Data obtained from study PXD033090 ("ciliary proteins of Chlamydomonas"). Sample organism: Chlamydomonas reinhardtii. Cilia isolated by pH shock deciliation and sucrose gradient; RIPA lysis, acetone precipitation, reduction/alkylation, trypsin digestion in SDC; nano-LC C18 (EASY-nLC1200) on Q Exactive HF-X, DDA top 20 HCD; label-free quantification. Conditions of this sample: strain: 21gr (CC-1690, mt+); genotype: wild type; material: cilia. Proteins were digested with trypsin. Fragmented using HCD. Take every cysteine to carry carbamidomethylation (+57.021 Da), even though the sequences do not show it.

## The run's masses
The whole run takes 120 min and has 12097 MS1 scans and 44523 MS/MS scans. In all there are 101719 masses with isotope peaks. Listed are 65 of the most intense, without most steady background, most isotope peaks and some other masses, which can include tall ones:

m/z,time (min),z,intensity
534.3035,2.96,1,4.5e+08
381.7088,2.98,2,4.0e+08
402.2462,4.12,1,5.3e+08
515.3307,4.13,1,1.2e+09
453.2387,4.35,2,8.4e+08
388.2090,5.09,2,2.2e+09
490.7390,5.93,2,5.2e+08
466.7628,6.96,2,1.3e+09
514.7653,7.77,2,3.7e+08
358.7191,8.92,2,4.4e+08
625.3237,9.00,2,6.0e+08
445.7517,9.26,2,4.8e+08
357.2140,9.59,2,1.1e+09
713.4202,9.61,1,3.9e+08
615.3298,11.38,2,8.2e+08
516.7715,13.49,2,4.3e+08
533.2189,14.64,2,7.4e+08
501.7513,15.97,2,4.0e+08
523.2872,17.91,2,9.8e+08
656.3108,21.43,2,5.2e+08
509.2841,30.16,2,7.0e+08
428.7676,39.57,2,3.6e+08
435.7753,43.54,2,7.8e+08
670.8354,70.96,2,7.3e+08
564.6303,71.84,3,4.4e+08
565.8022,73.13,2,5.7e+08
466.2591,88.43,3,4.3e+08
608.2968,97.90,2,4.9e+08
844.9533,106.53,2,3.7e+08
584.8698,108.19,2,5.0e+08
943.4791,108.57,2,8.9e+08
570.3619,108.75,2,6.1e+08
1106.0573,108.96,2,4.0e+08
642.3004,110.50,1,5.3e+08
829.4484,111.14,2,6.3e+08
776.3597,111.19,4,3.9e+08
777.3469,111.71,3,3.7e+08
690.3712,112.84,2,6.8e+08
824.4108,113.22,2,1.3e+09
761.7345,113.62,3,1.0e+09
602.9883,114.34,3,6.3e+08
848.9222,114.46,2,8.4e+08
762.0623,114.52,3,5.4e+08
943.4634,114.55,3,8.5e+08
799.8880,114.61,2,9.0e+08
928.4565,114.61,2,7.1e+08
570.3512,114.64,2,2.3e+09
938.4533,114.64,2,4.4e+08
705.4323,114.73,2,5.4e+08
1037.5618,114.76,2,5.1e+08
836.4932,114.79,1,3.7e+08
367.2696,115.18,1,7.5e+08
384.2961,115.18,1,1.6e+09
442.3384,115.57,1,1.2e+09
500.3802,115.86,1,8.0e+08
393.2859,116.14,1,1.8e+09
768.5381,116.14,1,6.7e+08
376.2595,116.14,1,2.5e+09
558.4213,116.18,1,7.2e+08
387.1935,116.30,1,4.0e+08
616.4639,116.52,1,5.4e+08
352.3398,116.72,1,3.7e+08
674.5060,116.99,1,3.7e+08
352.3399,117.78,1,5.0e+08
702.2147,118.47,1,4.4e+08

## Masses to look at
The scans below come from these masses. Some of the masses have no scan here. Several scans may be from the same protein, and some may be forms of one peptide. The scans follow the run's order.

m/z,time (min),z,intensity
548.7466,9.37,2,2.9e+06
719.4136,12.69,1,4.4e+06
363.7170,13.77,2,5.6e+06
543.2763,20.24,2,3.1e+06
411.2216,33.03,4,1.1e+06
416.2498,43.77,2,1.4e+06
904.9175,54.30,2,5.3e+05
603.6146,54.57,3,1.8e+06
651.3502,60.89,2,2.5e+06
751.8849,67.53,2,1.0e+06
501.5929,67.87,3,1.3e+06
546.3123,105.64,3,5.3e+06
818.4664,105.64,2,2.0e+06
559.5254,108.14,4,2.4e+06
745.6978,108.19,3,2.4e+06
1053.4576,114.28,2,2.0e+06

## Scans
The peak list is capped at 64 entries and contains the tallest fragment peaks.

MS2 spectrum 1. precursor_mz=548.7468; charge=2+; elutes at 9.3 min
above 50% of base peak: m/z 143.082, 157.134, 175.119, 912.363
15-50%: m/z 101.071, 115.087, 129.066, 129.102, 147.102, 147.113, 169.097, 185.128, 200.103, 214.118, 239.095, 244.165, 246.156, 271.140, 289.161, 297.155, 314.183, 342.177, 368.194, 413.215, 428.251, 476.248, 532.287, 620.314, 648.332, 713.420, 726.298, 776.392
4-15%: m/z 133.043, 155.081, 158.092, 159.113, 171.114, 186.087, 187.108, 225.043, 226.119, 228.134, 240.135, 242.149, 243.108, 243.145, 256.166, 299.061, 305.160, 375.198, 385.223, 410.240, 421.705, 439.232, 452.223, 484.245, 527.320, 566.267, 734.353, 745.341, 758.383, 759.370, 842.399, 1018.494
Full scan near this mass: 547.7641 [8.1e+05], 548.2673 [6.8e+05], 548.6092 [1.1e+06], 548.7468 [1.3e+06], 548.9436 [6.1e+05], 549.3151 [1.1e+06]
Fragment matches: 157.134 a2; 912.363 y8; 175.119 y1; 185.128 b2; 726.298 y6; 289.161 y3; 158.092 y1-NH3; 452.223 y4; 566.267 y5; 133.043 imm C(cam); 242.149 b3
Peptide matches:
- AIGECNYGGR	99%
Source protein: AAA+ ATPase domain-containing protein (CHLRE_02g107050v5, A0A2K3E2P7)

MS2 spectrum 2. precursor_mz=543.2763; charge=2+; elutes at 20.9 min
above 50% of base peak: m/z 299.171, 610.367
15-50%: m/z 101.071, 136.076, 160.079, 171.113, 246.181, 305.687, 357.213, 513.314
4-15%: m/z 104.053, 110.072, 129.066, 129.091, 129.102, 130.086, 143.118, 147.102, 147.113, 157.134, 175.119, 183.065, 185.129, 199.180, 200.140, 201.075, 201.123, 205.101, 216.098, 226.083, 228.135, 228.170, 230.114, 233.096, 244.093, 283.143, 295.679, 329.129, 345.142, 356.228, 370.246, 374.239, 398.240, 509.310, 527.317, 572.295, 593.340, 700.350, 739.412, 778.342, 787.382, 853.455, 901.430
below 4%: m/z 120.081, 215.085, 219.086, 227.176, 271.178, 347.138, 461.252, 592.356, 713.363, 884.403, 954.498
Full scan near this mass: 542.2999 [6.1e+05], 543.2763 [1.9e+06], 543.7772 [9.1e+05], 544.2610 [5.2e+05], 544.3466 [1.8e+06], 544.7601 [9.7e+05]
Fragment matches: 610.367 y6; 513.314 y5; 305.687 y6++; 853.455 y8; 104.053 imm M; 205.101 a2; 175.119 y1; 233.096 b2; 329.129 b3-H2O; 739.412 y7; 593.340 y6-NH3; 345.142 int(TNE); 954.498 y9; 215.085 b2-H2O; 347.138 b3; 271.178 y2-NH3
Peptide matches:
- MTNEPPAGLR	99%
Source protein: AAA+ ATPase domain-containing protein (CHLRE_02g107050v5, A0A2K3E2P7)

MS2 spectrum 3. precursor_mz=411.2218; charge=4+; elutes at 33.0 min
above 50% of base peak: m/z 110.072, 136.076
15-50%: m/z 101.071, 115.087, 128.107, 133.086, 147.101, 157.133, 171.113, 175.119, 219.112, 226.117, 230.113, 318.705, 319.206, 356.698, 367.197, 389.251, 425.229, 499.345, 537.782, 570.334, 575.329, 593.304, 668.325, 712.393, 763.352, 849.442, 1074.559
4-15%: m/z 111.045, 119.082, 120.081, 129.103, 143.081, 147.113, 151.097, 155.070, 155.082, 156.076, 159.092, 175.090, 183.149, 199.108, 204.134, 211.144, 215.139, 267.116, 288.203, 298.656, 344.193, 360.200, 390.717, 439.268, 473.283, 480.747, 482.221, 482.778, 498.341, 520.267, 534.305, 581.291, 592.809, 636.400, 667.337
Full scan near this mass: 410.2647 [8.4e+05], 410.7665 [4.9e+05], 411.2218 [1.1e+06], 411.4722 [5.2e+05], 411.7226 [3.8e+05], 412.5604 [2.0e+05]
Fragment matches: 110.072 imm H; 175.119 y1; 537.782 y8++; 712.393 y5; 575.329 y4; 593.304 y9-NH3++; 101.071 imm Q; 1074.559 y8; 389.251 y3; 425.229 y6++; 849.442 y6; 356.698 y5++; 183.149 a2; 211.144 b2; 592.809 y9-H2O++; 159.092 imm W; 480.747 y7-NH3++; 288.203 y2
Peptide matches:
- LPTQQPQHHWTLR	99%
Source protein: AAA+ ATPase domain-containing protein (CHLRE_02g107050v5, A0A2K3E2P7)

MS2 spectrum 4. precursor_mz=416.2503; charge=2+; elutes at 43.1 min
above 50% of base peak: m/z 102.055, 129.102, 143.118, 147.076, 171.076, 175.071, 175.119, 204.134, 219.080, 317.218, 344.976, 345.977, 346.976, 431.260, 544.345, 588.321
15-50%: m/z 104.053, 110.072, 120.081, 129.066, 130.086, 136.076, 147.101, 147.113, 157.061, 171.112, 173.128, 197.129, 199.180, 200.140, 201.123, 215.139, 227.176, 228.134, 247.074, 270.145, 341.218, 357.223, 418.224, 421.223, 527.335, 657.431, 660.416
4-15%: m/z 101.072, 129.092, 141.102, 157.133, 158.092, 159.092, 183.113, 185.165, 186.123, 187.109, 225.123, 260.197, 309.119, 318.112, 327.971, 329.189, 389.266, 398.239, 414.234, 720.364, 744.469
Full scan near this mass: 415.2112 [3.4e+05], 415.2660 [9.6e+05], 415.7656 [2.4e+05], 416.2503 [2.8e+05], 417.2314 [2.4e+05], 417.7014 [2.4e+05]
Fragment matches: 544.345 y5; 147.076 a2; 204.134 y2; 431.260 y4; 129.102 y1-H2O; 175.071 b2; 317.218 y3; 657.431 y6; 147.113 y1; 341.218 int(LIN); 270.145 b3-H2O; 130.086 y1-NH3; 157.061 b2-H2O; 398.239 int(INLG); 414.234 y4-NH3; 187.109 y2-NH3; 186.123 y2-H2O
Peptide matches:
- SSLINLGK	99%
Source protein: AAA+ ATPase domain-containing protein (CHLRE_02g107050v5, A0A2K3E2P7)

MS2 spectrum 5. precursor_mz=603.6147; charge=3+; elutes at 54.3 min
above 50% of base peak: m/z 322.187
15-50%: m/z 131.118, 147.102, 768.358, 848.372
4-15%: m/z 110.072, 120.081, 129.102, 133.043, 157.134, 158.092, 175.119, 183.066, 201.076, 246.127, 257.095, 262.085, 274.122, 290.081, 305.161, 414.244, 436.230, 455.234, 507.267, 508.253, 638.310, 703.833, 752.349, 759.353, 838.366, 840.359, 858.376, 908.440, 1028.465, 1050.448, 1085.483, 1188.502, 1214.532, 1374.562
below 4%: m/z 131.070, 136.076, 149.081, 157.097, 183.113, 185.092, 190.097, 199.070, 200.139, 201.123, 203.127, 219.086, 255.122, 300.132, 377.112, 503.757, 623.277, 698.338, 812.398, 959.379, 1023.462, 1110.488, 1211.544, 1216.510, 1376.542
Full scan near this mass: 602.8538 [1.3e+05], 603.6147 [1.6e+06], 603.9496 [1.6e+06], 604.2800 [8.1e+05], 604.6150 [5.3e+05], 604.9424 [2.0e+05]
Fragment matches: 322.187 y2; 848.372 y14++; 768.358 y13++; 508.253 y4; 703.833 y12++; 175.119 y1; 274.122 b2; 133.043 imm C(cam); 305.161 y2-NH3; 1050.448 y9; 120.081 imm F; 246.127 a2; 838.366 y7; 290.081 int(CE); 158.092 y1-NH3; 759.353 y13-H2O++; 262.085 int(CE-CO); 183.113 int(SI-H2O); 377.112 int(CES); 623.277 y5; 201.123 int(SI)
Peptide matches:
- ICESIRPDNTDADFR	99%
Source protein: AAA+ ATPase domain-containing protein (CHLRE_02g107050v5, A0A2K3E2P7)

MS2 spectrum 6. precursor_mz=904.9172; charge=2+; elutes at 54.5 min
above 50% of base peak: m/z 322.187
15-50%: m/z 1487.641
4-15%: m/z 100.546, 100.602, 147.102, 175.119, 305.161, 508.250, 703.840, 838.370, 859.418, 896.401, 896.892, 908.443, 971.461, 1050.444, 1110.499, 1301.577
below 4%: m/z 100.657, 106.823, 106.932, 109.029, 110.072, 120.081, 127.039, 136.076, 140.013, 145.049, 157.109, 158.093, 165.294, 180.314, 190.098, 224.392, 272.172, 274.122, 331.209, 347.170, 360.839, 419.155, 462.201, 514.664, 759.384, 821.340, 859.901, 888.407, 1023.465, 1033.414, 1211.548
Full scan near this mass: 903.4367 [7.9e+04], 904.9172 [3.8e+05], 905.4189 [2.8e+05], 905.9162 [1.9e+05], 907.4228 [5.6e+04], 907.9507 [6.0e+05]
Same neutral mass as scan 5, at another charge and at about the same time. Shared peaks include scan 5's b2, y1, y2, y4, y7, y9 and y12++.
Fragment matches: 322.187 y2; 1487.641 b13; 175.119 y1; 971.461 b8; 508.250 y4; 1301.577 b11; 838.370 y7; 1050.444 y9; 703.840 y12++; 305.161 y2-NH3; 896.401 p-NH3++; 759.384 b6; 120.081 imm F; 274.122 b2; 821.340 y7-NH3; 1033.414 y9-NH3; 158.093 y1-NH3; 157.109 y1-H2O
Peptide matches:
- ICESIRPDNTDADFR	99%
Source protein: AAA+ ATPase domain-containing protein (CHLRE_02g107050v5, A0A2K3E2P7)

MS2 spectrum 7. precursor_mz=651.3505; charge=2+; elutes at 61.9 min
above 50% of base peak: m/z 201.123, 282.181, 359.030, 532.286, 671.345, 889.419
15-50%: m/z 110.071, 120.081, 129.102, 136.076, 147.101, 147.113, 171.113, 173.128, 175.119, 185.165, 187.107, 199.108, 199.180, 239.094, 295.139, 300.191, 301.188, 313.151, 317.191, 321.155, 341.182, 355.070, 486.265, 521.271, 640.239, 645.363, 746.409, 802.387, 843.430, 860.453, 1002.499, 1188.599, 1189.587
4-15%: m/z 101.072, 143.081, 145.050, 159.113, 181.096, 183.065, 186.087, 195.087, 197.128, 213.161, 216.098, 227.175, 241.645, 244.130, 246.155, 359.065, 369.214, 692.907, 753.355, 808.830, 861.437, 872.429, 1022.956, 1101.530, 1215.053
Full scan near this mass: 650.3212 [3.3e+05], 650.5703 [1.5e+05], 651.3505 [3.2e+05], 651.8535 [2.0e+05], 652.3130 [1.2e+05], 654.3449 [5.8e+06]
Fragment matches: 889.419 y9; 282.181 b3-H2O; 671.345 y7; 201.123 b2; 300.191 b3; 301.188 y3; 486.265 y5; 802.387 y8; 1002.499 y10; 147.113 y1; 129.102 y1-H2O; 173.128 a2; 1188.599 y12; 101.072 imm Q
Peptide matches:
- ISVISMGQGQGPK	99%
Source protein: AAA+ ATPase domain-containing protein (CHLRE_02g107050v5, A0A2K3E2P7)

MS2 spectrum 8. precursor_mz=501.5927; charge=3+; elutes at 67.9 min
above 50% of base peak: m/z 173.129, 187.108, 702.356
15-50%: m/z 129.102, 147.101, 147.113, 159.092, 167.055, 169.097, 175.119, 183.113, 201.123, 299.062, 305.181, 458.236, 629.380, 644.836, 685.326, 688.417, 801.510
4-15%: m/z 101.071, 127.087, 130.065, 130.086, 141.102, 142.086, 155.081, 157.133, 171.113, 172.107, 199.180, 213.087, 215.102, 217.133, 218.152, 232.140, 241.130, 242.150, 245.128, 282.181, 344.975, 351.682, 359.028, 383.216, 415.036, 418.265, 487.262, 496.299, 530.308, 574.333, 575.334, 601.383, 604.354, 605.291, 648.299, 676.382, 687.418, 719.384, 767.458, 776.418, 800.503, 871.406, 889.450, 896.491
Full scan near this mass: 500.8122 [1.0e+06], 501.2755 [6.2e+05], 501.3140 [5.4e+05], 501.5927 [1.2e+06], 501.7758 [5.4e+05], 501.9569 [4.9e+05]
Fragment matches: 187.108 a2; 702.356 y6-NH3; 201.123 y2-NH3; 644.836 y12++; 129.102 y1-H2O; 147.113 y1; 305.181 y3; 159.092 imm W; 218.152 y2; 351.682 y6-NH3++; 130.086 y1-NH3; 418.265 y4; 604.354 y5; 215.102 b2; 719.384 y6
Peptide matches:
- DVTRPSGADWLSAK	99%
Source protein: AAA+ ATPase domain-containing protein (CHLRE_02g107050v5, A0A2K3E2P7)

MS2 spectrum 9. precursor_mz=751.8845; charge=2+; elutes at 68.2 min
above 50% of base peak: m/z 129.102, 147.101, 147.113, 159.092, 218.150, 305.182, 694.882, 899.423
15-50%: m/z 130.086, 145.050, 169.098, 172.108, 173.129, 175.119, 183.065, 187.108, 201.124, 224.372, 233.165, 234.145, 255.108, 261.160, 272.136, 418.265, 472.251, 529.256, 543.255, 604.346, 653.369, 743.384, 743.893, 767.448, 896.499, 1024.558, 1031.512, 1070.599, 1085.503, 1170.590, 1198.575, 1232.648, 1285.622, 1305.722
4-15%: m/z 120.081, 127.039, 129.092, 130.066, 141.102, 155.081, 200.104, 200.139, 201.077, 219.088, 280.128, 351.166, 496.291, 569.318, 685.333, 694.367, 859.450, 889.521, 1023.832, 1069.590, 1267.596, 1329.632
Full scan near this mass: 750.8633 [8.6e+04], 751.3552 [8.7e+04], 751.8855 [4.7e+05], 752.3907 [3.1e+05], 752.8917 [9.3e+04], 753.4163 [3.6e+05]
Same neutral mass as scan 8, at another charge and at about the same time. Recurring here: scan 8's y1, y2, y3, y4 and y5.
Fragment matches: 899.423 b9; 147.113 y1; 129.102 y1-H2O; 159.092 imm W; 305.182 y3; 218.150 y2; 1085.503 b10; 130.086 y1-NH3; 604.346 y5; 1170.590 y11-NH3; 418.265 y4; 1031.512 y10; 543.255 b10++; 187.108 a2; 1285.622 b12; 201.124 y2-NH3; 472.251 b4; 694.367 y13++; 200.139 y2-H2O
Peptide matches:
- DVTRPSGADWLSAK	99%
Source protein: AAA+ ATPase domain-containing protein (CHLRE_02g107050v5, A0A2K3E2P7)

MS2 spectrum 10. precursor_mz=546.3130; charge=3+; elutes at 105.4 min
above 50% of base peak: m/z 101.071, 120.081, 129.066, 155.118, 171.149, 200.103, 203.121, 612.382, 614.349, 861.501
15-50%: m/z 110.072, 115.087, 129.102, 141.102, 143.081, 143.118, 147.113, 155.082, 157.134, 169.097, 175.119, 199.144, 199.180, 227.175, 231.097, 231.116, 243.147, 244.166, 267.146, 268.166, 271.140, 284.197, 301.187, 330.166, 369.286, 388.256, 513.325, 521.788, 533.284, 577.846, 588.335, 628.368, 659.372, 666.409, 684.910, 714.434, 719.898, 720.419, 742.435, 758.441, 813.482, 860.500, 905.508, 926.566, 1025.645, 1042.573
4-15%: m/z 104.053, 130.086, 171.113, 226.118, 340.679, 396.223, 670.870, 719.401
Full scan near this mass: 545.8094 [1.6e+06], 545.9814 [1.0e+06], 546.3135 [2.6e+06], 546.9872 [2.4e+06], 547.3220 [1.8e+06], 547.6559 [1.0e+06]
Fragment matches: 171.149 a2; 120.081 imm F; 101.071 imm Q; 129.102 y1-H2O; 659.372 y7; 758.441 y8; 110.072 imm H; 533.284 int(PAVQH); 199.144 b2; 905.508 y9; 301.187 y3; 719.898 y14++ isotope; 147.113 y1; 268.166 int(VPA); 521.788 y10++; 1042.573 y10; 588.335 y6; 244.166 y2; 670.870 y13++; 130.086 y1-NH3; 396.223 int(PAVQ); 719.401 y14++
Peptide matches:
- VVPAVQHFVASSLGPK as its M+1 isotope	99%
Source protein: AAA+ ATPase domain-containing protein (CHLRE_02g107050v5, A0A2K3E2P7)

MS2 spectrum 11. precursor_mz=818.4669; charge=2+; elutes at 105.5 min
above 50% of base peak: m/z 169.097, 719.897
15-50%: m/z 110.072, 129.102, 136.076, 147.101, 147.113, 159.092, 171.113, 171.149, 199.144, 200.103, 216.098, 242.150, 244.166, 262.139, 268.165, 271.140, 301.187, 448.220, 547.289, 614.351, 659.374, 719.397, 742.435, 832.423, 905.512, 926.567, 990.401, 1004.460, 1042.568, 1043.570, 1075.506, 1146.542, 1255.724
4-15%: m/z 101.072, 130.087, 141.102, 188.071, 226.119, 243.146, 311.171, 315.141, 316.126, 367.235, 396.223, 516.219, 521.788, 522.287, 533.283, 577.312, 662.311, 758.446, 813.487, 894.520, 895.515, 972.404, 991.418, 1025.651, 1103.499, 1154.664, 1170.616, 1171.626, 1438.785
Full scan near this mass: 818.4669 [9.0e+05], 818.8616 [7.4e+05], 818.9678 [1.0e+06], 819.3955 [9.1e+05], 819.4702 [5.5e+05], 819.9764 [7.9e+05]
Fragment matches: 268.165 int(VPA); 171.149 a2; 719.397 y14++; 129.102 y1-H2O; 147.113 y1; 301.187 y3; 905.512 y9; 1042.568 y10; 110.072 imm H; 244.166 y2; 199.144 b2; 659.374 y7; 396.223 int(PAVQ); 1171.626 y11 isotope; 758.446 y8; 101.072 imm Q; 130.087 y1-NH3; 533.283 int(PAVQH); 367.235 b4; 1170.616 y11; 522.287 y10++ isotope; 521.788 y10++
Peptide matches:
- VVPAVQHFVASSLGPK	99%
Source protein: AAA+ ATPase domain-containing protein (CHLRE_02g107050v5, A0A2K3E2P7)
Probable co-eluting peptide: LGASYAAGDAVDVWDK, 2+, precursor 819.39. Ions: 171.113 b2; 242.150 b3; 262.139 y2; 448.220 y3; 547.289 y4; 662.311 y5; 832.423 y7; 1075.506 y10; 1146.542 y11

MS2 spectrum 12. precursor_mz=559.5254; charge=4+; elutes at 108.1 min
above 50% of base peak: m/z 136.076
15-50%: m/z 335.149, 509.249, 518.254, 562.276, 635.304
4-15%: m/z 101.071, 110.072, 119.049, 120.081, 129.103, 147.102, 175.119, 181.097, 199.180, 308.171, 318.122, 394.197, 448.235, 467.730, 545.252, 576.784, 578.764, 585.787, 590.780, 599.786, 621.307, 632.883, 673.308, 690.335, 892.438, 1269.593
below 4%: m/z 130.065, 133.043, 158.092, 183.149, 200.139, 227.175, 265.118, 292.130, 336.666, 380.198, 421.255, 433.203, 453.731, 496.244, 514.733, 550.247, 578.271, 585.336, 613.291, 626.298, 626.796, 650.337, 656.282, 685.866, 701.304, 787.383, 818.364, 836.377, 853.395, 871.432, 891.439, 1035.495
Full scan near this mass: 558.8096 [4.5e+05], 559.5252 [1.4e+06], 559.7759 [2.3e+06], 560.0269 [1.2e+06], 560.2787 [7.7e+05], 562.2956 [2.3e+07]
Fragment matches: 136.076 imm Y; 562.276 y4; 635.304 b11++; 509.249 b9-H2O++; 518.254 b9++; 335.149 y2; 590.780 b10-H2O++; 673.308 y5-NH3; 690.335 y5; 175.119 y1; 599.786 b10++; 448.235 y3; 110.072 imm H; 120.081 imm F; 101.071 imm Q; 308.171 b3; 318.122 y2-NH3; 394.197 b7++; 467.730 b8++; 545.252 y4-NH3; 1269.593 b11; 787.383 b7; 853.395 y6; 292.130 int(YQ); 626.796 b11-NH3++; 158.092 y1-NH3; 836.377 y6-NH3; 133.043 imm C(cam); 626.298 b11-H2O++; 265.118 int(TY); 421.255 b4; 1035.495 b9
Peptide matches:
- LGHINDHFTYALYQNICR	99%
Source protein: AAA+ ATPase domain-containing protein (CHLRE_02g107050v5, A0A2K3E2P7)

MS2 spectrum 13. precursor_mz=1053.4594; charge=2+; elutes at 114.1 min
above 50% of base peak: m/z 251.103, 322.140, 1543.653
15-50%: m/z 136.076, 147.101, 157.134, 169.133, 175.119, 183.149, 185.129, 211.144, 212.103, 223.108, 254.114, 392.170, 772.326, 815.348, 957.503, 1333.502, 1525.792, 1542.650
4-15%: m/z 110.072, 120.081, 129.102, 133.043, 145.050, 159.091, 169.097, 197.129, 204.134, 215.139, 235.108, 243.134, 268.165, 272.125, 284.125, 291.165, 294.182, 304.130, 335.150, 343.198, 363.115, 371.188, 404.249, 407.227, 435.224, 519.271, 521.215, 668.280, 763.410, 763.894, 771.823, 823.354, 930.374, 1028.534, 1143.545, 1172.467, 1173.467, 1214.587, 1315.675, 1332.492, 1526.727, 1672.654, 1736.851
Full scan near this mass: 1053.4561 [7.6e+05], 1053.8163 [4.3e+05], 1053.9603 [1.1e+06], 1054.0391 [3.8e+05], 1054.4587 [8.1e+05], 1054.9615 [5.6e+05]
Fragment matches: 322.140 b3; 251.103 b2; 1542.650 y12; 136.076 imm Y; 223.108 a2; 392.170 y3; 815.348 y6; 175.119 y1; 930.374 y7; 435.224 b4; 521.215 y4; 1173.467 y9 isotope; 1332.492 y10; 668.280 y5; 1172.467 y9; 120.081 imm F; 771.823 y12++; 407.227 a4; 304.130 b3-H2O; 335.150 y2; 133.043 imm C(cam)
Peptide matches:
- SYALEPLCNQDFFEGCR	99%
Source protein: AAA+ ATPase domain-containing protein (CHLRE_02g107050v5, A0A2K3E2P7)

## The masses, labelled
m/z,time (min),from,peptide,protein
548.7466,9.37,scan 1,AIGECNYGGR,AAA+ ATPase domain-containing protein (A0A2K3E2P7)
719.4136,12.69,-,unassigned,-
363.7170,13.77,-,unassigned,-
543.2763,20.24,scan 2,MTNEPPAGLR,AAA+ ATPase domain-containing protein (A0A2K3E2P7)
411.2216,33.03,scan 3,LPTQQPQHHWTLR,AAA+ ATPase domain-containing protein (A0A2K3E2P7)
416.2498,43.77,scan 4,SSLINLGK,AAA+ ATPase domain-containing protein (A0A2K3E2P7)
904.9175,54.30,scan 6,ICESIRPDNTDADFR,AAA+ ATPase domain-containing protein (A0A2K3E2P7)
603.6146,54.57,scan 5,ICESIRPDNTDADFR,AAA+ ATPase domain-containing protein (A0A2K3E2P7)
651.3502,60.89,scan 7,ISVISMGQGQGPK,AAA+ ATPase domain-containing protein (A0A2K3E2P7)
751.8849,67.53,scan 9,DVTRPSGADWLSAK,AAA+ ATPase domain-containing protein (A0A2K3E2P7)
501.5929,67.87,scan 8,DVTRPSGADWLSAK,AAA+ ATPase domain-containing protein (A0A2K3E2P7)
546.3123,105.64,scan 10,VVPAVQHFVASSLGPK as its M+1 isotope,AAA+ ATPase domain-containing protein (A0A2K3E2P7)
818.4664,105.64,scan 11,VVPAVQHFVASSLGPK,AAA+ ATPase domain-containing protein (A0A2K3E2P7)
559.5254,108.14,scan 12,LGHINDHFTYALYQNICR,AAA+ ATPase domain-containing protein (A0A2K3E2P7)
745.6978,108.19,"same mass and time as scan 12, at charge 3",LGHINDHFTYALYQNICR,AAA+ ATPase domain-containing protein (A0A2K3E2P7)
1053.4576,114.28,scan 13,SYALEPLCNQDFFEGCR,AAA+ ATPase domain-containing protein (A0A2K3E2P7)

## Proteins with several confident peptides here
- Scans 1, 2, 3, 4, 5, 6, 7, 8, 9, 10, 11, 12 and 13: 10 peptides of AAA+ ATPase domain-containing protein (CHLRE_02g107050v5, A0A2K3E2P7). These scans cover residues 3384-3401, 3447-3460, 3528-3543, 3592-3604, 3637-3651, 3673-3682, 3688-3704, 3785-3794, 3960-3967 and 4163-4175 of its 4185 residues.